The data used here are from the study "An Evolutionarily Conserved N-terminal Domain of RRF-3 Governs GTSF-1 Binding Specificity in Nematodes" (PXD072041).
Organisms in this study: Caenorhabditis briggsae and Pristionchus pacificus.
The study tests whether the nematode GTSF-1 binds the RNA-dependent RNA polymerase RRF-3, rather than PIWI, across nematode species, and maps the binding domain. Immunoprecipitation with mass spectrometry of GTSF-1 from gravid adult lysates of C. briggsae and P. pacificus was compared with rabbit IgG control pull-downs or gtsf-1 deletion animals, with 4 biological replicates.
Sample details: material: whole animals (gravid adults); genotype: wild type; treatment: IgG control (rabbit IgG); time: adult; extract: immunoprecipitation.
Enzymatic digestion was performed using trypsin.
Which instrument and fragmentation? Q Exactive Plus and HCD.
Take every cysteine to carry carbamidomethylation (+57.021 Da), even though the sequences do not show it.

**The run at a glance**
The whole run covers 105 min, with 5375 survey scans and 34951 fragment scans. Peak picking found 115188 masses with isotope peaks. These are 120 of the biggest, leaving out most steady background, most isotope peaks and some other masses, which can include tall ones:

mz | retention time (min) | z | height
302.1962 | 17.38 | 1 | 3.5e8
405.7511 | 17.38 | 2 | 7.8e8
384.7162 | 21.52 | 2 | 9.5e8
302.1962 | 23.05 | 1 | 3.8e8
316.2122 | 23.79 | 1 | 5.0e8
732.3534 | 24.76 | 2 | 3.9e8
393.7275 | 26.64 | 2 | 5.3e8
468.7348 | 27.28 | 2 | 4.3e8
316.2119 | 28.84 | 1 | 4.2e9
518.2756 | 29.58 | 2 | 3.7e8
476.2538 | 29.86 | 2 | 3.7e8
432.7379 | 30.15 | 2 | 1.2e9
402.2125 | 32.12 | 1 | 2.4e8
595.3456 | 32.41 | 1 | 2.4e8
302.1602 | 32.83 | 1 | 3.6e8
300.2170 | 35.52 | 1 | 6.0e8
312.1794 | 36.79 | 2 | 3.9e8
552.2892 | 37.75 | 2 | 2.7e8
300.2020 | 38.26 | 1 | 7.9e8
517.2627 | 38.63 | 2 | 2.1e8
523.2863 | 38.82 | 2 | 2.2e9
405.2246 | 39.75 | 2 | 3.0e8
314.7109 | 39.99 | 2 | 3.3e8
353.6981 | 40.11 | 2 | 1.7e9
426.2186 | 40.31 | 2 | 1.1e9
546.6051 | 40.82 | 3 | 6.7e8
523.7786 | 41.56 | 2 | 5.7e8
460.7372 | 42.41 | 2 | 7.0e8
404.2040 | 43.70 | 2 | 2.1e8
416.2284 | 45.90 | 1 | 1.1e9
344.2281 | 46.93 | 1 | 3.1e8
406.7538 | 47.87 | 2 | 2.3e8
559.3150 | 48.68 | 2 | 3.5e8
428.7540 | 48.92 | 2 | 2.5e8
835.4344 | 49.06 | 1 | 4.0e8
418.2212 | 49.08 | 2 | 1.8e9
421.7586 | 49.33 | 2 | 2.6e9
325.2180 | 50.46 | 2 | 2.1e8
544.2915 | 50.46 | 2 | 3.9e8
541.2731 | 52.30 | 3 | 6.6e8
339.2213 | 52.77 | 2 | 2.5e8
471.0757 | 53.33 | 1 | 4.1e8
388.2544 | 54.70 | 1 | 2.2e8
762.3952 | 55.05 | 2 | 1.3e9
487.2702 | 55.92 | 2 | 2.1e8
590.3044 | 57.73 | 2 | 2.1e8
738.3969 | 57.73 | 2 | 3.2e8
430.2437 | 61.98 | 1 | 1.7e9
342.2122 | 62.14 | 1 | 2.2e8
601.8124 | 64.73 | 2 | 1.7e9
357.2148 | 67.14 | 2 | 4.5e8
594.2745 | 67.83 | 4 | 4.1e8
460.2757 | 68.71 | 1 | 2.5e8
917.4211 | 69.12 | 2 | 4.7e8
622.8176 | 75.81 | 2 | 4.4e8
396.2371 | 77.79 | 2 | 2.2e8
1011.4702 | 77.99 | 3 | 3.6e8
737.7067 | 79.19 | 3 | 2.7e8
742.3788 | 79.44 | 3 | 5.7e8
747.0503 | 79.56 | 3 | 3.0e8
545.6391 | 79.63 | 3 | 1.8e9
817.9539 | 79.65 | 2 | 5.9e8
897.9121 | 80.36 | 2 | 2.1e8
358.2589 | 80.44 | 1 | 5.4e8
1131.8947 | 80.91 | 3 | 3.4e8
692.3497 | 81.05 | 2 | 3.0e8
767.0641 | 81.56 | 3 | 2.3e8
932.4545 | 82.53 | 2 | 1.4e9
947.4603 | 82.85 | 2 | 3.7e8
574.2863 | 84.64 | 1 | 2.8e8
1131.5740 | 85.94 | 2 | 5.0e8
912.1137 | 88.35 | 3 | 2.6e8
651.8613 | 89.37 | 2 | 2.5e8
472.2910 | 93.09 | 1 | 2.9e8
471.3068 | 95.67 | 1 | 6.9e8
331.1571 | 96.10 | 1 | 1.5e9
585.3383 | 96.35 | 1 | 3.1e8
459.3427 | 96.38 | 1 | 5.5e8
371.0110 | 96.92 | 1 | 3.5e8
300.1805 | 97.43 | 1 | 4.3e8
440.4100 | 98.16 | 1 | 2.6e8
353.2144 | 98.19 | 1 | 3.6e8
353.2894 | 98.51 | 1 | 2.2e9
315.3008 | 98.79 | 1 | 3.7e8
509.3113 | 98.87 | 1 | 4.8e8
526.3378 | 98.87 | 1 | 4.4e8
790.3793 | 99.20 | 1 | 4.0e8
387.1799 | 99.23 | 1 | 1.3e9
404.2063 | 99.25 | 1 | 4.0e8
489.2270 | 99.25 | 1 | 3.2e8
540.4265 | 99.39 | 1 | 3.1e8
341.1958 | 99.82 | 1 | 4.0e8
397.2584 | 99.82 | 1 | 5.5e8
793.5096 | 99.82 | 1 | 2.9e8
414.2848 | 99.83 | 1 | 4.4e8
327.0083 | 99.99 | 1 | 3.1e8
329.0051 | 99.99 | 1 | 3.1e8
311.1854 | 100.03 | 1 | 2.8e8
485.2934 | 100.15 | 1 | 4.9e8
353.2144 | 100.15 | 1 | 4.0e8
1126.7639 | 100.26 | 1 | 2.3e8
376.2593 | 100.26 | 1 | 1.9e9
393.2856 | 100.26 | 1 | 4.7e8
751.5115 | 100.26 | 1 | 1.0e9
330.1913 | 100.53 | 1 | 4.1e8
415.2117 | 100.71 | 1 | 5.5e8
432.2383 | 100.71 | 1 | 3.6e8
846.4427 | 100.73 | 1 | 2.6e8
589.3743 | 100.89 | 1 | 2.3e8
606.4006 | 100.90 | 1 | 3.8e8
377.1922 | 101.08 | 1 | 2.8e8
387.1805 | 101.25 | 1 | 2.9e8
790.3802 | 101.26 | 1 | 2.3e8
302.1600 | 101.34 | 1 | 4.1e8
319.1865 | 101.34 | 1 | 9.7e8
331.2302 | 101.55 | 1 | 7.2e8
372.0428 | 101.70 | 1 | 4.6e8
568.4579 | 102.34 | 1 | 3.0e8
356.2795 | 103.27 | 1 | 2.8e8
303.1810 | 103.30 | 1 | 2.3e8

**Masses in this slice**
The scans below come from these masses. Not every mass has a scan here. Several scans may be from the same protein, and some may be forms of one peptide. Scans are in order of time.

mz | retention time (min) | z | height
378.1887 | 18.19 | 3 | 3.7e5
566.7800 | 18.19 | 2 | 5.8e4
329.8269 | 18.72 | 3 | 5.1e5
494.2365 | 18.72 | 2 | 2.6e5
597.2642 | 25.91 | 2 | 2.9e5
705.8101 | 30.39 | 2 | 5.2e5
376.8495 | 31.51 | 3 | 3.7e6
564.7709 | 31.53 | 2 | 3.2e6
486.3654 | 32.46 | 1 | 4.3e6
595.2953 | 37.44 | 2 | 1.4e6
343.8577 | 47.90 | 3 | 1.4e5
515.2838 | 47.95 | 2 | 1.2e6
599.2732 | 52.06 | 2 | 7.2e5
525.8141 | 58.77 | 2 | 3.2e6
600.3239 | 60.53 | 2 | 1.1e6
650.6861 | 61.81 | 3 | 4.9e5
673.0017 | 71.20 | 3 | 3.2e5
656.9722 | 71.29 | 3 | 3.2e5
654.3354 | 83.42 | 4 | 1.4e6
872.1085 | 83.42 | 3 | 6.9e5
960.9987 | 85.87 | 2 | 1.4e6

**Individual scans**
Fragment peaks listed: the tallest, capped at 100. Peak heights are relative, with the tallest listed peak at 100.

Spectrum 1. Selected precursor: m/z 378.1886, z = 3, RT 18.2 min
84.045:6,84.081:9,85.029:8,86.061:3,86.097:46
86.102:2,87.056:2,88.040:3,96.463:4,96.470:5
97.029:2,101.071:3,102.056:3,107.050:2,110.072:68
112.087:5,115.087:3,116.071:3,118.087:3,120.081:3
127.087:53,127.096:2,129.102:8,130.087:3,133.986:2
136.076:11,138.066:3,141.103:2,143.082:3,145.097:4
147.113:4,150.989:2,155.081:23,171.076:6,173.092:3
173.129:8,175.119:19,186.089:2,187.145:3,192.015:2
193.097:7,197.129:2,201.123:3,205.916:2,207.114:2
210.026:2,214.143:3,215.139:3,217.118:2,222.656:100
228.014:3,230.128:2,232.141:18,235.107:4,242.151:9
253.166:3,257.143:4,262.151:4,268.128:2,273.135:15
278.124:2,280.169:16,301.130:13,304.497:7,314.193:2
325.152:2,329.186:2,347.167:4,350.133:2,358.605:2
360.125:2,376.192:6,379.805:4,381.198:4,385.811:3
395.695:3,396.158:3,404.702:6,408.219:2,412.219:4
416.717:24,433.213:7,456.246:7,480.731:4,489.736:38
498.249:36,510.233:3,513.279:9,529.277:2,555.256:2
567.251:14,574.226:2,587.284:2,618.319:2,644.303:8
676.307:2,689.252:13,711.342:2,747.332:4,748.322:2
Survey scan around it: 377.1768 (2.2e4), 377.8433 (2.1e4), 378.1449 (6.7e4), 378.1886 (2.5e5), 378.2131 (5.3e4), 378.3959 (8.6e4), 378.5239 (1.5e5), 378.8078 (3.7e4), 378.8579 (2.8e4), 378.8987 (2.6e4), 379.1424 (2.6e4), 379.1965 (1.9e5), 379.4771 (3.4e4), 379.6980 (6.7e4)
Assignments:
- y1, 175.119
- y3++, 222.656
- y4++, 280.169
- y6++, 381.198
- y7++, 416.717
- y8++, 498.249
- b2, 301.130
- b5, 574.226
- b6, 689.252
- y2-NH3, 314.193
- y3-NH3++, 214.143
- y8-NH3++, 489.736
- a2, 273.135
- internal YA-CO, 207.114
- internal YA, 235.107
- Imm-L/I, 86.097
- Imm-D, 88.040
- Imm-H, 110.072
- Imm-R-NH3, 112.087
- Imm-Y, 136.076
Match: HYASDDIRR [high]

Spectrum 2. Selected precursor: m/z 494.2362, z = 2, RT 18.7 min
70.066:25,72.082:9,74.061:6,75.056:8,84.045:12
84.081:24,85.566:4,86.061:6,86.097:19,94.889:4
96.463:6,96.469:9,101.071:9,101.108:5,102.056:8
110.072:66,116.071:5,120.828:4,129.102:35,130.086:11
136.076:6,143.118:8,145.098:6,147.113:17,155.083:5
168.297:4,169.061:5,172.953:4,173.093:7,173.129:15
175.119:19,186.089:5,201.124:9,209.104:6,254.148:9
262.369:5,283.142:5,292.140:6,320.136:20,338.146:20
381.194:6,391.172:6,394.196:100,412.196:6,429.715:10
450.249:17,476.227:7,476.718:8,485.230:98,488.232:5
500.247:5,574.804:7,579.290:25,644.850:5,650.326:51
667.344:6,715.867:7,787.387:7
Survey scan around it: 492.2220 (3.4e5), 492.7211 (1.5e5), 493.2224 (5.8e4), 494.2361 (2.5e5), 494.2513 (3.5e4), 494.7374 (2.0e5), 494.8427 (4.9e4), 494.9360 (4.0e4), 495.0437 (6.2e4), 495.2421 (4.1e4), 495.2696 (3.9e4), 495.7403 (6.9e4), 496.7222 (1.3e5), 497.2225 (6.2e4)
Assignments:
- y1, 175.119
- y3, 450.249
- y4, 579.290
- y5, 650.326
- y6, 787.387
- y6++, 394.196
- y7++, 429.715
- b3, 338.146
- b3-H2O, 320.136
- b4-H2O, 391.172
- a1, 102.056
- a2, 173.093
- precursor-H2O++, 485.230
- internal AH, 209.104
- Imm-E-H2O, 84.045
- Imm-Q, 101.071
- Imm-H, 110.072
Match: EAHAEFQR [fairly high]

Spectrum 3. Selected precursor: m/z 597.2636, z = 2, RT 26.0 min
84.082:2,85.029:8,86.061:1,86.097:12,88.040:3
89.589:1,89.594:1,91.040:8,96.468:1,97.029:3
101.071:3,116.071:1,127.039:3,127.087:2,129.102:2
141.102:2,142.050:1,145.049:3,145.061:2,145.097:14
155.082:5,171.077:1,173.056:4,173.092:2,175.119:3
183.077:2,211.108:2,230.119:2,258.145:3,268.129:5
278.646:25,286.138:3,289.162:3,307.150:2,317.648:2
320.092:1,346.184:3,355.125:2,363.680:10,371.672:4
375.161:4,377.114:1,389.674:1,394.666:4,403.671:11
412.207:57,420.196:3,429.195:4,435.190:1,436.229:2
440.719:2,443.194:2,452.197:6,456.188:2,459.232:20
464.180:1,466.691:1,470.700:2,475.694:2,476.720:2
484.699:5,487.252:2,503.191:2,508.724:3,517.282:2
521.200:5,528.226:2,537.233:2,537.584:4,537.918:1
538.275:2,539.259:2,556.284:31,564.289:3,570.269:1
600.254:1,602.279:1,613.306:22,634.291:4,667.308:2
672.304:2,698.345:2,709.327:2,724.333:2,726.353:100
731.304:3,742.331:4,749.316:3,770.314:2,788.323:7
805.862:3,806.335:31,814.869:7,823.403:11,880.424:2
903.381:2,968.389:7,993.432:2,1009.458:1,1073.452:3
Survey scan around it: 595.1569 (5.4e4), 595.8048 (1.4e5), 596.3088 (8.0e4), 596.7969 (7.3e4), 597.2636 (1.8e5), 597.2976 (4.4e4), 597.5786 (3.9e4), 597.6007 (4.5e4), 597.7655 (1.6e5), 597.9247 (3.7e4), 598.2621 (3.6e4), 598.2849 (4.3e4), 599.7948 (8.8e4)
Assignments:
- y1, 175.119
- y2, 289.162
- y3, 436.229
- y4, 564.289
- y8, 993.432
- b2-H2O, 183.077
- b4-H2O, 355.125
- a2, 173.092
- Imm-D, 88.040
- Imm-Q, 101.071
Match: EAGDEQQFNR [low]

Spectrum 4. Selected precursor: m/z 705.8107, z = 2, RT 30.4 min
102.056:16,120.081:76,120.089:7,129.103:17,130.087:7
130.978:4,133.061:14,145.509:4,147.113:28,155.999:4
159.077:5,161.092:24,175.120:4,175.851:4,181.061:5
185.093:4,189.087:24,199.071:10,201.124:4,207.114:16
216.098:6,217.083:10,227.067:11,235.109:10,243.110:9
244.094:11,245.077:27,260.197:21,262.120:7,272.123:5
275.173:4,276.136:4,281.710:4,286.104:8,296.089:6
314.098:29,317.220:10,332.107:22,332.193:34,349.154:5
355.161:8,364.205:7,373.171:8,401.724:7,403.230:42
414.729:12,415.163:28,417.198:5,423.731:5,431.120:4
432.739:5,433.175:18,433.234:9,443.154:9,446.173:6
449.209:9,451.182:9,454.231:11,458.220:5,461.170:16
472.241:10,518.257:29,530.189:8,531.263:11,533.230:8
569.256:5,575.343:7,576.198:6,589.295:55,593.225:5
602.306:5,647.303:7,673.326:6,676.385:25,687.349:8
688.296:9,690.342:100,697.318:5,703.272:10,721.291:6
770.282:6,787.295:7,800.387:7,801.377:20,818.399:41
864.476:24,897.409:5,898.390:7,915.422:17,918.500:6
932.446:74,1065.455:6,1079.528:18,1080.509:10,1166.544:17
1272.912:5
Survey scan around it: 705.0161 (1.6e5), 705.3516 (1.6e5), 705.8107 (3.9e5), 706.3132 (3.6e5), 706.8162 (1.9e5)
Assignments:
- y1, 147.113
- y2, 275.173
- y3, 332.193
- y4, 403.230
- y5, 518.257
- y6, 589.295
- y7, 690.342
- y8, 818.399
- y9, 932.446
- y11, 1166.544
- b2, 245.077
- b3, 332.107
- b5, 593.225
- y1-H2O, 129.103
- y1-NH3, 130.087
- y8-H2O, 800.387
- y8-NH3, 801.377
- y9-NH3, 915.422
- b2-H2O, 227.067
- b3-H2O, 314.098
- b4-H2O, 461.170
- b5-NH3, 576.198
- b6-H2O, 703.272
- a1, 102.056
- a2, 217.083
- internal SF-CO, 207.114
- internal SF, 235.109
- internal NQ, 243.110
- internal DAG, 244.094
- internal FN, 262.120
- Imm-F, 120.081
Match: EDSFNQTADAGQK [high]

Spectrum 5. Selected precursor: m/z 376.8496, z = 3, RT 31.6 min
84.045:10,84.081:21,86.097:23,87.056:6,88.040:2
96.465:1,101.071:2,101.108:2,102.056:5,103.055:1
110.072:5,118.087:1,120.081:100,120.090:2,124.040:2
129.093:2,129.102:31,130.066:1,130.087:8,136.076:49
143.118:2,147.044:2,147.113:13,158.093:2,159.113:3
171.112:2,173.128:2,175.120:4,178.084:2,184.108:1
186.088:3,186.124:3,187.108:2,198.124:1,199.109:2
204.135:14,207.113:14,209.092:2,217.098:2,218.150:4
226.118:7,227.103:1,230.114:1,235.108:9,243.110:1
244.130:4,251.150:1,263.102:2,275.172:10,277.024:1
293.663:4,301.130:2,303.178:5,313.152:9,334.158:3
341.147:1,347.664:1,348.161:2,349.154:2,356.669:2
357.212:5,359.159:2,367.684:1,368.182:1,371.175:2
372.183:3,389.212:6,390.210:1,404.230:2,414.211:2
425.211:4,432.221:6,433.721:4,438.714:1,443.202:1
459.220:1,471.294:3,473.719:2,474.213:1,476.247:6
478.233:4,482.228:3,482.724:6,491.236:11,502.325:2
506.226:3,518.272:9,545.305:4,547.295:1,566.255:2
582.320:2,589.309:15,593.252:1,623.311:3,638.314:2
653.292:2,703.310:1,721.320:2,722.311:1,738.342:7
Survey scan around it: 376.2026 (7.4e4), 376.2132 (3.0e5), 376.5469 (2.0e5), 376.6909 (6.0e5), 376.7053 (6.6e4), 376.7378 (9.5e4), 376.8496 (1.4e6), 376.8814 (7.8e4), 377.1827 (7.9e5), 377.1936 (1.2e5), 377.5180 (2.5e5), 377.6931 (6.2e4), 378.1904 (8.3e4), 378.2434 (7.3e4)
Assignments:
- y1, 147.113
- y2, 204.135
- y3, 275.172
- y4, 389.212
- y5, 476.247
- y6, 623.311
- y7, 738.342
- y8++, 433.721
- y9++, 491.236
- b2, 263.102
- b4, 506.226
- b5, 653.292
- y1-H2O, 129.102
- y1-NH3, 130.087
- y2-H2O, 186.124
- y2-NH3, 187.108
- y4-NH3, 372.183
- y5-NH3, 459.220
- y5-NH3++, 230.114
- y7-NH3, 721.320
- y8-NH3++, 425.211
- y9-H2O++, 482.228
- y9-NH3++, 482.724
- b6-H2O, 722.311
- a2, 235.108
- a4, 478.233
- precursor-NH3+++, 371.175
- internal NAG, 243.110
- internal FSN, 349.154
- internal DKD, 359.159
- Imm-K-NH3, 84.081
- Imm-N, 87.056
- Imm-D, 88.040
- Imm-K, 101.108
- Imm-F, 120.081
Match: FDKDFSNAGK [high]

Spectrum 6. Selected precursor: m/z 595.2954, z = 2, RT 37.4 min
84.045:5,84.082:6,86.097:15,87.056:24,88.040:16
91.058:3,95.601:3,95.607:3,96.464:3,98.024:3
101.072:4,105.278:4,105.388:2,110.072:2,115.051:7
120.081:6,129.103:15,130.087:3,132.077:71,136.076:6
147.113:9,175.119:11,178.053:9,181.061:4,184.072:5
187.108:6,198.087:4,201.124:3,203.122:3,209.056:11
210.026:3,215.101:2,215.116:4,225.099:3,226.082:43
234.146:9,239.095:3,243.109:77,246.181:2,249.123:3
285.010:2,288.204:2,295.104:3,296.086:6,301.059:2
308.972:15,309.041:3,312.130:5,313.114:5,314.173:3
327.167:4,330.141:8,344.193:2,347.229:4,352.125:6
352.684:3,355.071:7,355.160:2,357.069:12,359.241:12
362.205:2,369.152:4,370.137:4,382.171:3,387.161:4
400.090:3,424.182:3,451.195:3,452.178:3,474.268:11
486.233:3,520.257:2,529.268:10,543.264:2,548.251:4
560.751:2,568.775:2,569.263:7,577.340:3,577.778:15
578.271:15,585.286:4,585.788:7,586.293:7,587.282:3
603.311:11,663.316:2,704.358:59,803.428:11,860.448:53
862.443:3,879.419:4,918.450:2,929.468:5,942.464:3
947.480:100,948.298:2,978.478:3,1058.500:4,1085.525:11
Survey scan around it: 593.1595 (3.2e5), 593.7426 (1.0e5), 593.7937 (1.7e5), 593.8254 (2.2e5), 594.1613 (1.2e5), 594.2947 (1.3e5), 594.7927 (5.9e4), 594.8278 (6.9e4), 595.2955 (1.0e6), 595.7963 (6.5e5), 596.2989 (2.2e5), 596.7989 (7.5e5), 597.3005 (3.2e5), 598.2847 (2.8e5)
Assignments:
- y1, 175.119
- y2, 288.204
- y3, 359.241
- y4, 474.268
- y5, 603.311
- y6, 704.358
- y6++, 352.684
- y7, 803.428
- y8, 860.448
- y9, 947.480
- b2, 243.109
- b3, 330.141
- b4, 387.161
- b5, 486.233
- b6, 587.282
- y9-H2O, 929.468
- y10-H2O++, 529.268
- b2-H2O, 225.099
- b2-NH3, 226.082
- b3-H2O, 312.130
- b3-NH3, 313.114
- b4-H2O, 369.152
- b4-NH3, 370.137
- a1, 87.056
- a2, 215.116
- precursor-H2O++, 586.293
- internal VT, 201.124
- Imm-E-H2O, 84.045
- Imm-L/I, 86.097
- Imm-D, 88.040
- Imm-Q, 101.072
Match: NQSGVTEDALR [high]

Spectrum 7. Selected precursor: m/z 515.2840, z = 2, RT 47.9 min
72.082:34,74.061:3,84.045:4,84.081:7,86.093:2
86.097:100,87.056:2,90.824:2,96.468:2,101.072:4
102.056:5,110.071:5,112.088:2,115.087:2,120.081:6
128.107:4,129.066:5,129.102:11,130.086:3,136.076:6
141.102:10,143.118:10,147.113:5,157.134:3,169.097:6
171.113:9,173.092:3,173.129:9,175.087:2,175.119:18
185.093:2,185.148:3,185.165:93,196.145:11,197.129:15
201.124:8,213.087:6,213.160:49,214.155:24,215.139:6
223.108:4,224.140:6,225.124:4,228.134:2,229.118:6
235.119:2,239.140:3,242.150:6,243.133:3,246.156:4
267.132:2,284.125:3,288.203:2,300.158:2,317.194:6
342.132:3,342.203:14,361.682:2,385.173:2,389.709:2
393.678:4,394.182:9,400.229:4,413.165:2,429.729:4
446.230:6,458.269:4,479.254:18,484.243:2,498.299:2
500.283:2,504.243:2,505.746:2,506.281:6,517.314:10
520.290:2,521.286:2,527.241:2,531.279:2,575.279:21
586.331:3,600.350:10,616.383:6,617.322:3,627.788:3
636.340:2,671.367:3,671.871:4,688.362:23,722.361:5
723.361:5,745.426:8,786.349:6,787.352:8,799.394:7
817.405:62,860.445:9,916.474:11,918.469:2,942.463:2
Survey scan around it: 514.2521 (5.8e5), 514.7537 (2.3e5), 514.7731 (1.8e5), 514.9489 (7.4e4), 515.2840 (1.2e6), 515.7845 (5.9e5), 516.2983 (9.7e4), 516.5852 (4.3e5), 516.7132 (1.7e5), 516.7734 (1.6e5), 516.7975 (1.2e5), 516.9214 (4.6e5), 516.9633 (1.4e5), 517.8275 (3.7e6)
Assignments:
- y1, 175.119
- y2, 246.156
- y3, 317.194
- y5, 575.279
- y6, 688.362
- y7, 817.405
- y8, 916.474
- b2, 213.160
- b3, 342.203
- y7-H2O, 799.394
- a2, 185.165
- precursor-H2O++, 506.281
- internal VE-CO, 201.124
- internal EI-CO, 215.139
- internal EI-H2O, 225.124
- internal VE, 229.118
- internal EI, 243.133
- Imm-V, 72.082
- Imm-E-H2O, 84.045
- Imm-L/I, 86.097
- Imm-E, 102.056
- Imm-R-NH3, 112.088
Match: IVEIEEAAR [high]

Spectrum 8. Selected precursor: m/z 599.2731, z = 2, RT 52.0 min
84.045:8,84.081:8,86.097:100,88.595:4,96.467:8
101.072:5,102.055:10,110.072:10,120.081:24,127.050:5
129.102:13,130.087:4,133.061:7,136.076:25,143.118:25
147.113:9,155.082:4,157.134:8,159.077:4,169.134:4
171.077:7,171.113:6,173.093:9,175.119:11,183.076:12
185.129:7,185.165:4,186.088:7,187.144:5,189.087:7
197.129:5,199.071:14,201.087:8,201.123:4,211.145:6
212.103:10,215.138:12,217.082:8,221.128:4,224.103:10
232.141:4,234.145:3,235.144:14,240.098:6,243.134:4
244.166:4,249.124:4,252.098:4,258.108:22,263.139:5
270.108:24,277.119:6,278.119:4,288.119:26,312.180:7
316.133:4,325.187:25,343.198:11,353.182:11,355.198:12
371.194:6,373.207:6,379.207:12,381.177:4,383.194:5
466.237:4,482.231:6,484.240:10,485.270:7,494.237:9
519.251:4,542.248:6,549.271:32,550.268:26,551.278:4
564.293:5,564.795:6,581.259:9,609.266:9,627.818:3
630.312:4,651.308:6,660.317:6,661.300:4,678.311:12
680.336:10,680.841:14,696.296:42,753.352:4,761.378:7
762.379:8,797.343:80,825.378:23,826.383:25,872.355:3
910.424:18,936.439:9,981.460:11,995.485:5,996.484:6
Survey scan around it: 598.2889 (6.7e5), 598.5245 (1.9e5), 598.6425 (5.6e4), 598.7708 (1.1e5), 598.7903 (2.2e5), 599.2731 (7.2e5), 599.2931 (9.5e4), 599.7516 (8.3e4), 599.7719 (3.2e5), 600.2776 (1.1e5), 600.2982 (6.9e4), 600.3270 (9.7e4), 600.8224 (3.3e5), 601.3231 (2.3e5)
Assignments:
- y1, 175.119
- y2, 232.141
- y3, 379.207
- y4, 494.237
- y5, 609.266
- y6, 696.296
- y7, 797.343
- y8, 910.424
- y9, 981.460
- b2, 217.082
- b3, 288.119
- y9-H2O++, 482.231
- b2-H2O, 199.071
- b3-H2O, 270.108
- b4-H2O, 383.194
- b5-H2O, 484.240
- a1, 102.055
- a2, 189.087
- internal SALT, 373.207
- Imm-E-H2O, 84.045
- Imm-L/I, 86.097
- Imm-F, 120.081
Match: ESALTSDDFGR [high]

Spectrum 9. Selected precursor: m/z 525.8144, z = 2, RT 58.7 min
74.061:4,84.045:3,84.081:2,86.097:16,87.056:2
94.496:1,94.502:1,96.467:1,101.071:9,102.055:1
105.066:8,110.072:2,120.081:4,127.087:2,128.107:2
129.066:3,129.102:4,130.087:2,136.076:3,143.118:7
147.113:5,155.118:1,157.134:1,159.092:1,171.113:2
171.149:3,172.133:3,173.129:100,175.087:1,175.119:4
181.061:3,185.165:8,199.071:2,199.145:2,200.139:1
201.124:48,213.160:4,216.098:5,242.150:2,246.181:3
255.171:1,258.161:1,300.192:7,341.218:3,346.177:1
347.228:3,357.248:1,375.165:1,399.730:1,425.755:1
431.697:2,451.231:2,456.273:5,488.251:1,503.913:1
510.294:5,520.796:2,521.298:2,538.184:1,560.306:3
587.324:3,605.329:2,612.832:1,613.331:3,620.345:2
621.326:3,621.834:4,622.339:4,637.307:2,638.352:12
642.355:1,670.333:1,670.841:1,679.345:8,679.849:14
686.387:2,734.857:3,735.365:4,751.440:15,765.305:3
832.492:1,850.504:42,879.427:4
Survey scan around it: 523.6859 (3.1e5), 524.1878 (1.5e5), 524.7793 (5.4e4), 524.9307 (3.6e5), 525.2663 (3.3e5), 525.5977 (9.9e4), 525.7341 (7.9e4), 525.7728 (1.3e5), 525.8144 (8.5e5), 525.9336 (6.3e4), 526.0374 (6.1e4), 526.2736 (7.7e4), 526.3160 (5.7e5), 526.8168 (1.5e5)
Assignments:
- y1, 147.113
- y2, 246.181
- y3, 347.228
- y4, 510.294
- y5, 638.352
- y6, 751.440
- y7, 850.504
- y7++, 425.755
- b2, 201.124
- b3, 300.192
- y1-H2O, 129.102
- y1-NH3, 130.087
- y5-H2O, 620.345
- y5-NH3, 621.326
- y7-H2O, 832.492
- b6-H2O, 686.387
- a1, 74.061
- a2, 173.129
- internal VV-CO, 171.149
- internal VI-CO, 185.165
- internal VV, 199.145
- internal VI, 213.160
- internal IQ, 242.150
- internal VIQ, 341.218
- Imm-Q-NH3, 84.045
- Imm-K-NH3, 84.081
- Imm-L/I, 86.097
- Imm-Q, 101.071
- Imm-Y, 136.076
Match: TVVIQYTVK [high]

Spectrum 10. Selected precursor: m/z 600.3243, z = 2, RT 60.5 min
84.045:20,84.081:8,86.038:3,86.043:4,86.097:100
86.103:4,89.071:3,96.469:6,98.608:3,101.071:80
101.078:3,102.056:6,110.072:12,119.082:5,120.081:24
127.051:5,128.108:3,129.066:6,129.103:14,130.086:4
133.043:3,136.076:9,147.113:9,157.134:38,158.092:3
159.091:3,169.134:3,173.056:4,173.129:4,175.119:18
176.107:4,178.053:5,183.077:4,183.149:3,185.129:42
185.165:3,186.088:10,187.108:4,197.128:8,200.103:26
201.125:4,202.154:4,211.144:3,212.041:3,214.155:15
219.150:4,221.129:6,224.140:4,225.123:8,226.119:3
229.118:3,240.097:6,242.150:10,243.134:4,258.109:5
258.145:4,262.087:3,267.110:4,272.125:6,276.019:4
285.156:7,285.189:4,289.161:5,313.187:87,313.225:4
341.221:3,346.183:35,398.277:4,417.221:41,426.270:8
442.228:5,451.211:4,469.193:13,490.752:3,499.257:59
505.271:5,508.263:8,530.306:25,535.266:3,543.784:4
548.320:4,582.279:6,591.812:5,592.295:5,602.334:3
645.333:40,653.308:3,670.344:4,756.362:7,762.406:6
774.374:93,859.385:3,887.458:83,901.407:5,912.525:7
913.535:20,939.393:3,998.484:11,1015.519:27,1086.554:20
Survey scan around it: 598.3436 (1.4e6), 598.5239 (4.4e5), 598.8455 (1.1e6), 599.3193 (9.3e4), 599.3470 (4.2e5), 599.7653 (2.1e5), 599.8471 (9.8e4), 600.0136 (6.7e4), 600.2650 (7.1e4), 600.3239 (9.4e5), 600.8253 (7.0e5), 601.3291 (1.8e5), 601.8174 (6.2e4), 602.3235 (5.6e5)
Assignments:
- y1, 175.119
- y2, 289.161
- y3, 346.183
- y4, 417.221
- y5, 530.306
- y6, 645.333
- y7, 774.374
- y8, 887.458
- y9, 1015.519
- y9++, 508.263
- y10, 1086.554
- y10++, 543.784
- b2, 185.129
- b3, 313.187
- b4, 426.270
- b6, 670.344
- y1-NH3, 158.092
- y7-H2O, 756.362
- y9-NH3, 998.484
- y9-H2O++, 499.257
- y10-NH3++, 535.266
- b6-NH3, 653.308
- a2, 157.134
- a3, 285.189
- a4, 398.277
- precursor-NH3++, 591.812
- internal AG, 129.066
- internal AQ, 200.103
- internal DL-CO, 201.125
- internal QI-CO, 214.155
- internal IE-H2O, 225.123
- internal DL, 229.118
- internal QI, 242.150
- internal IE, 243.134
- internal AQIE, 442.228
- Imm-E-H2O, 84.045
- Imm-L/I, 86.097
- Imm-Q, 101.071
- Imm-E, 102.056
Match: IAQIEDLAGNR [high]

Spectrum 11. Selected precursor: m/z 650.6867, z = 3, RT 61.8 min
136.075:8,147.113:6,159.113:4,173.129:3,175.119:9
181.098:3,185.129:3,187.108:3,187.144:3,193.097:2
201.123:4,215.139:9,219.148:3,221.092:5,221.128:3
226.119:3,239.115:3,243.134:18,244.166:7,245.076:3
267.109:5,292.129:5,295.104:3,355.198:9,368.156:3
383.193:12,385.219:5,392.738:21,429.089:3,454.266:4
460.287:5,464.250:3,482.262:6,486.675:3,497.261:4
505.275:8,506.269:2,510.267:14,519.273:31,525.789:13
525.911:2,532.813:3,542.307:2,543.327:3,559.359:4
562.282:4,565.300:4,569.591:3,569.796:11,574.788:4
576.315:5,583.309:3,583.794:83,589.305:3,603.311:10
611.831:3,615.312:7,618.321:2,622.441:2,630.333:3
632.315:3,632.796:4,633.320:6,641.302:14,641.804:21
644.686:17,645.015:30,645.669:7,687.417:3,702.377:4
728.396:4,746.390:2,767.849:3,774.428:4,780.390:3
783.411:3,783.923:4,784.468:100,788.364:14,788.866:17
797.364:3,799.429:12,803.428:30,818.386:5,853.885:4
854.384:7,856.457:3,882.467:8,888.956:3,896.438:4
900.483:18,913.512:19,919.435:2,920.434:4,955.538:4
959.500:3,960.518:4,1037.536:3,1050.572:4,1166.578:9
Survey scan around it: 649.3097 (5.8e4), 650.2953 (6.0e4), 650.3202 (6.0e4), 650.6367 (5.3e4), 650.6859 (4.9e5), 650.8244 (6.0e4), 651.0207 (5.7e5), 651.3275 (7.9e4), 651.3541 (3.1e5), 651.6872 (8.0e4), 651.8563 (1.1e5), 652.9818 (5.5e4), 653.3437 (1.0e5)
Assignments:
- y1, 175.119
- y4, 460.287
- y5, 559.359
- y6, 687.417
- y7, 784.468
- y7++, 392.738
- y8, 913.512
- y9, 1050.572
- y9++, 525.789
- y10++, 576.315
- y11++, 611.831
- y14++, 783.411
- b3, 385.219
- b5, 615.312
- b6, 728.396
- b7, 799.429
- b8, 900.483
- b9, 1037.536
- b9++, 519.273
- b10, 1166.578
- b10++, 583.794
- b11++, 632.315
- y11-NH3++, 603.311
- y16-NH3++, 888.956
- b8-H2O, 882.467
- b9-H2O++, 510.267
- b10-H2O++, 574.788
- b14-H2O++, 780.390
- precursor-H2O+++, 644.686
- precursor-NH3+++, 645.015
- internal VS-CO, 159.113
- internal LA, 185.129
- internal VS, 187.108
- internal EL-CO, 215.139
- internal PQ, 226.119
- internal TH, 239.115
- internal EL, 243.134
- internal HE, 267.109
- internal THE, 368.156
Match: RLDTELATHEPQVSVVR [high]

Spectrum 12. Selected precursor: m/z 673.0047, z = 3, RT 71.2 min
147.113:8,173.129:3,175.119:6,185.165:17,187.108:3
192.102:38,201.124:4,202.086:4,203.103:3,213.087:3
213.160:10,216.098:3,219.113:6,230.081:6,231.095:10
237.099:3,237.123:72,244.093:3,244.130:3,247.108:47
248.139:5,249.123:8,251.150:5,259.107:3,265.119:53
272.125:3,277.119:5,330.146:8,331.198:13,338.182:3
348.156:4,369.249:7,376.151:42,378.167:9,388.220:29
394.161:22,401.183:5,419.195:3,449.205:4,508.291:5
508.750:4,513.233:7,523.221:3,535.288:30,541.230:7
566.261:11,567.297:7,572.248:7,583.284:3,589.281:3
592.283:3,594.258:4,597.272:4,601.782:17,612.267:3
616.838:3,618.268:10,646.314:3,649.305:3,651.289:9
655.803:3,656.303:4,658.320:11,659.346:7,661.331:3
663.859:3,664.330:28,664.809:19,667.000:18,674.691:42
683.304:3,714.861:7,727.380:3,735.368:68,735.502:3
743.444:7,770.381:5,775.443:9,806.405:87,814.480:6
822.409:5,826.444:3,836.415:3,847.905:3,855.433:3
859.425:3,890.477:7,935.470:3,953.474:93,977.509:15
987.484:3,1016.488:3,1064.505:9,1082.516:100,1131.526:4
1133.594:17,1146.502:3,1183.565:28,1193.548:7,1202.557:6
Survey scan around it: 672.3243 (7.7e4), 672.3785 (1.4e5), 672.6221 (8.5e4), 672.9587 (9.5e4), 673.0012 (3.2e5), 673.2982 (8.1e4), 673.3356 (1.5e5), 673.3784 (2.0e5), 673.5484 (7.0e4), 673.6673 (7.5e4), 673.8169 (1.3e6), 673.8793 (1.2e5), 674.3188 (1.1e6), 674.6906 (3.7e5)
Assignments:
- y1, 175.119
- y7, 659.346
- y8, 822.409
- y10, 1016.488
- y10++, 508.750
- y11, 1131.526
- y11++, 566.261
- y12, 1202.557
- y12++, 601.782
- y13++, 658.320
- y14++, 714.861
- b5, 589.281
- y15-NH3++, 770.381
- b2-NH3, 259.107
- b3-NH3, 330.146
- b5-NH3, 572.248
- a2, 248.139
- precursor-H2O+++, 667.000
Match: QFANQLIAN[+0.9840]GHYDAGAVAR [medium]

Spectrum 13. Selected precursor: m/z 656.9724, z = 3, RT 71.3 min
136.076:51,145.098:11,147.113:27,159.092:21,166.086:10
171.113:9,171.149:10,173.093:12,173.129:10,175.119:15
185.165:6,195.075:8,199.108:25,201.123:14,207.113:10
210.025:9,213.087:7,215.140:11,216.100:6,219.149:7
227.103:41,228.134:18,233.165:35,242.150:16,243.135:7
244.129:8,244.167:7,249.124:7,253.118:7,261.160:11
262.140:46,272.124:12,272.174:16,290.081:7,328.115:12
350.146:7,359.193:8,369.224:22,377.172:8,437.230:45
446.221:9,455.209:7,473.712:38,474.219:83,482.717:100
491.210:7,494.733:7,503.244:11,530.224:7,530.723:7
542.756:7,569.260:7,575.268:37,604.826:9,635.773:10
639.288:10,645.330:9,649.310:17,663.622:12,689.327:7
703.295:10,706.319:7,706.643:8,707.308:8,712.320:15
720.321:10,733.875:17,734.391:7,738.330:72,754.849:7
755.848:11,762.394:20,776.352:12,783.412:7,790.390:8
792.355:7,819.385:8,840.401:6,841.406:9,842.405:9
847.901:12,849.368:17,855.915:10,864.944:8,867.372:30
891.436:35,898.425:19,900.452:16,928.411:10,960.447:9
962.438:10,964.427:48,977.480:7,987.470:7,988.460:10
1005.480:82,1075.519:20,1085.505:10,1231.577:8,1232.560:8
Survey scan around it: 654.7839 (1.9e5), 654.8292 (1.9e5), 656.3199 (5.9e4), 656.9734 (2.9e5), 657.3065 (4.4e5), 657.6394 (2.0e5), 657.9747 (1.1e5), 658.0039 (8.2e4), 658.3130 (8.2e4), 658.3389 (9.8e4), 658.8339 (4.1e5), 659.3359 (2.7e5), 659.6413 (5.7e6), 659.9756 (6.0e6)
Assignments:
- y1, 147.113
- y2, 262.140
- y4, 474.219
- y5, 575.268
- y6, 738.330
- y7, 867.372
- y8, 964.427
- y8++, 482.717
- b3, 437.230
- b5, 649.310
- b6, 762.394
- b7, 891.436
- b7++, 446.221
- b8, 1005.480
- b8++, 503.244
- b10, 1231.577
- y2-H2O, 244.129
- y6-H2O, 720.321
- y7-H2O, 849.368
- y8-H2O++, 473.712
- b8-H2O, 987.470
- b8-NH3, 988.460
- b8-NH3++, 494.733
- b9-NH3, 1085.505
- a2, 272.174
- a8, 977.480
- internal TP-CO, 171.113
- internal TP, 199.108
- internal PD, 213.087
- internal IE-CO, 215.140
- internal PE, 227.103
- internal IE, 243.135
- internal PDD, 328.115
- internal HPD, 350.146
- internal PDIEN, 569.260
- internal PEYTPD, 703.295
- Imm-Y, 136.076
- Imm-W, 159.092
Match: WIHPDIENPEYTPDDK [high]

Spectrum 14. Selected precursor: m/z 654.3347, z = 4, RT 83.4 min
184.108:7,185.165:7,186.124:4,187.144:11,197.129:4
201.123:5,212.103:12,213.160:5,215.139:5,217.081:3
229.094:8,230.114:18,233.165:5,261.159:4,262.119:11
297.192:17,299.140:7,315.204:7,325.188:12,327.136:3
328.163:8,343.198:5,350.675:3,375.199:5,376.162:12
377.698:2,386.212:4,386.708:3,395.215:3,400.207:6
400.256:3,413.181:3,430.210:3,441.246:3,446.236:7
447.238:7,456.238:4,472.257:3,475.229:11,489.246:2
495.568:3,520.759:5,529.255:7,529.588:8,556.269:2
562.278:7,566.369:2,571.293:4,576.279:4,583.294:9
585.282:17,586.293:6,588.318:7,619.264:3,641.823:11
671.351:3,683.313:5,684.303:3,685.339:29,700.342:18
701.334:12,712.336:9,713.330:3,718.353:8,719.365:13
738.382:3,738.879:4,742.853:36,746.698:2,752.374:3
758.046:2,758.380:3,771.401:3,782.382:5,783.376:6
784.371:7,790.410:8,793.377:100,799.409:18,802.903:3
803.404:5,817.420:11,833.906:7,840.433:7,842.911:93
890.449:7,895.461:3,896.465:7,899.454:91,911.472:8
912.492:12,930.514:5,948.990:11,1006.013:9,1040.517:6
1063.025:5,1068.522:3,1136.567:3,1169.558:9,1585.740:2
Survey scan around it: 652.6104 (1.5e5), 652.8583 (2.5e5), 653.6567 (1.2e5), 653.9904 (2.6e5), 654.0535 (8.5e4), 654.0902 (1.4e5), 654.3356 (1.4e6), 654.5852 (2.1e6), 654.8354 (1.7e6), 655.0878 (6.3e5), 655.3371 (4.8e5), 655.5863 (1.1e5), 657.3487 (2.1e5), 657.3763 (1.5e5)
Assignments:
- y3, 375.199
- y4, 446.236
- y5, 583.294
- y6, 712.336
- y7, 840.433
- y8, 911.472
- y8++, 456.238
- y9, 1040.517
- y9++, 520.759
- y10, 1169.558
- y10++, 585.282
- y11++, 641.823
- y12++, 685.339
- y13++, 742.853
- y13+++, 495.568
- y14, 1585.740
- y14++, 793.377
- y14+++, 529.255
- y15++, 842.911
- y15+++, 562.278
- y16++, 899.454
- y17++, 948.990
- y18++, 1006.013
- y19++, 1063.025
- y20++, 1136.567
- y20+++, 758.046
- b3, 230.114
- b4, 343.198
- b7, 718.353
- b8, 817.420
- b9, 930.514
- y8-H2O++, 447.238
- y10-H2O++, 576.279
- y14-H2O++, 784.371
- y15-H2O++, 833.906
- y16-H2O++, 890.449
- b3-H2O, 212.103
- b4-H2O, 325.188
- b5-H2O, 472.257
- b6-H2O, 586.293
- b7-H2O, 700.342
- b7-NH3, 701.334
- b8-H2O, 799.409
- b9-H2O, 912.492
- a4, 315.204
- internal VL-CO, 185.165
- internal TI-CO, 187.144
- internal TI-H2O, 197.129
- internal VT, 201.123
- internal VL, 213.160
- internal TI, 215.139
- internal TD, 217.081
- internal NN, 229.094
- internal IF-CO, 233.165
- internal IF, 261.159
- internal FN, 262.119
- internal NNV, 328.163
- internal FNN, 376.162
- internal NNVL, 441.246
- internal FNNV, 475.229
- internal IFNN, 489.246
- y14+++ M+1, 529.588
- y20+++ M+1, 758.380
Match: AGTIFNNVLVTDSIEEAKEHAAER [high]

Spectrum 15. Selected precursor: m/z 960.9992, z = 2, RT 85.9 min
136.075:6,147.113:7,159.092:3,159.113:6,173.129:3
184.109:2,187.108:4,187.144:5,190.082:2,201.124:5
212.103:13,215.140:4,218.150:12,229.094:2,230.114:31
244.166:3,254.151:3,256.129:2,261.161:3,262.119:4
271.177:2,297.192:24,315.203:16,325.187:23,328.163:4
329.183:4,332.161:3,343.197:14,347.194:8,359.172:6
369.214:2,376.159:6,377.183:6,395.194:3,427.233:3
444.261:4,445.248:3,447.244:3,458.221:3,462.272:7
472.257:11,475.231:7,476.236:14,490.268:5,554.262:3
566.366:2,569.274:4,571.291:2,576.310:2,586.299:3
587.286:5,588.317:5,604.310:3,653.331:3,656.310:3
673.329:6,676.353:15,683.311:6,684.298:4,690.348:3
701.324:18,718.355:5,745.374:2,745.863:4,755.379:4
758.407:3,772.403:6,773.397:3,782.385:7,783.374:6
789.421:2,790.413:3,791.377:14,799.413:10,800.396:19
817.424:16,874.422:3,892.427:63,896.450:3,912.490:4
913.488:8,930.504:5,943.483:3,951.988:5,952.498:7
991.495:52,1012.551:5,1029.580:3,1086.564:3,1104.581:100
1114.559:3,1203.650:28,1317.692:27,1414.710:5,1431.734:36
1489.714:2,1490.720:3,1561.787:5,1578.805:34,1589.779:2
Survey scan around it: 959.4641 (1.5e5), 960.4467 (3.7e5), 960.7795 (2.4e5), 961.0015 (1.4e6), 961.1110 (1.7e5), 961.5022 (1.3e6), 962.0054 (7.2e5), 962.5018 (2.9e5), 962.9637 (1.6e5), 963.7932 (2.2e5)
Against scan 14, the neutral mass is about 693.33 Da lighter. Shared peaks include that scan's b3, b4, b7, b8 and b9. Shifted by that mass: scan 14's y7 to 147.113 (y1 here), y8 to 218.150 (y2 here), y9 to 347.194 (y3 here), y10 to 476.236 (y4 here), y14 to 892.427 (y8 here).
Assignments:
- y1, 147.113
- y2, 218.150
- y3, 347.194
- y4, 476.236
- y6, 676.353
- y7, 791.377
- y8, 892.427
- y9, 991.495
- y10, 1104.581
- y11, 1203.650
- y12, 1317.692
- y13, 1431.734
- y14, 1578.805
- b3, 230.114
- b4, 343.197
- b5, 490.268
- b6, 604.310
- b7, 718.355
- b8, 817.424
- b9, 930.504
- b10, 1029.580
- y2-NH3, 201.124
- y3-H2O, 329.183
- y4-H2O, 458.221
- y8-H2O, 874.422
- y10-H2O, 1086.564
- y13-NH3, 1414.710
- y14-NH3, 1561.787
- b3-H2O, 212.103
- b4-H2O, 325.187
- b5-H2O, 472.257
- b6-H2O, 586.299
- b6-NH3, 587.286
- b7-NH3, 701.324
- b8-H2O, 799.413
- b8-NH3, 800.396
- b9-H2O, 912.490
- b9-NH3, 913.488
- b10-NH3, 1012.551
- a4, 315.203
- a5, 462.272
- precursor-H2O++, 951.988
- internal TI-CO, 187.144
- internal TI, 215.140
- internal NN, 229.094
- internal IF, 261.161
- internal FN, 262.119
- internal NNV, 328.163
- internal FNNV, 475.231
- precursor-H2O++ M+1, 952.498
Match: AGTIFNNVLVTDSIEEAK [high]

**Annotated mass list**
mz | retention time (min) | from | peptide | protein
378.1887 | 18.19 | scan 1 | HYASDDIRR | Spc-1 (A0A2A6CFM8)
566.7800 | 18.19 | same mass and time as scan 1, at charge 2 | HYASDDIRR | Spc-1 (A0A2A6CFM8)
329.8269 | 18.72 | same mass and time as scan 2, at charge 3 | EAHAEFQR | Spc-1 (A0A2A6CFM8)
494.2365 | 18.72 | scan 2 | EAHAEFQR | Spc-1 (A0A2A6CFM8)
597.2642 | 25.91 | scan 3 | EAGDEQQFNR (uncertain) | Spc-1 (A0A2A6CFM8), if the peptide is right
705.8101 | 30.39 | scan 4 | EDSFNQTADAGQK | Spc-1 (A0A2A6CFM8)
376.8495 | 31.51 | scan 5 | FDKDFSNAGK | Calreticulin (A0A4X3PVM4)
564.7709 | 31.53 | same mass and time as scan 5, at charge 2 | FDKDFSNAGK | Calreticulin (A0A4X3PVM4)
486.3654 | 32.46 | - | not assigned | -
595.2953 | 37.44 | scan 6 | NQSGVTEDALR | Spc-1 (A0A2A6CFM8)
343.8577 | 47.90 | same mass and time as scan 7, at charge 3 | IVEIEEAAR | Spc-1 (A0A2A6CFM8)
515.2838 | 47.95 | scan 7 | IVEIEEAAR | Spc-1 (A0A2A6CFM8)
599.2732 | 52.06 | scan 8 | ESALTSDDFGR | Spc-1 (A0A2A6CFM8)
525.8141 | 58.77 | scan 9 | TVVIQYTVK | Calreticulin (A0A4X3PVM4)
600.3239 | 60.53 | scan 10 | IAQIEDLAGNR | Spc-1 (A0A2A6CFM8)
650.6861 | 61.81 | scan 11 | RLDTELATHEPQVSVVR | Spc-1 (A0A2A6CFM8)
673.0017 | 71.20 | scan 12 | QFANQLIAN[+0.9840]GHYDAGAVAR (uncertain) | Spc-1 (A0A2A6CFM8), if the peptide is right
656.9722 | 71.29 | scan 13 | WIHPDIENPEYTPDDK | Calreticulin (A0A4X3PVM4)
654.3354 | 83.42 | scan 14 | AGTIFNNVLVTDSIEEAKEHAAER | Calreticulin (A0A4X3PVM4)
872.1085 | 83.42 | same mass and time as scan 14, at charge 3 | AGTIFNNVLVTDSIEEAKEHAAER | Calreticulin (A0A4X3PVM4)
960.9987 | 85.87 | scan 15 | AGTIFNNVLVTDSIEEAK | Calreticulin (A0A4X3PVM4)

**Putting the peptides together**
- Scans 1, 2, 4, 6, 7, 8, 10 and 11: 8 peptides of Spc-1 (WBGene00112003, A0A2A6CFM8, Pristionchus pacificus). These scans cover residues 260-268, 330-340, 469-481, 1435-1443, 1859-1875, 2009-2019, 2182-2189 and 2346-2356 of its 2503 residues. Scans 3 and 12 may belong here too.
- Scans 5, 9, 13, 14 and 15: 5 peptides of Calreticulin (WBGene00283483, A0A4X3PVM4, Pristionchus pacificus). These scans cover residues 63-81, 271-286 and 305-328 of its 386 residues.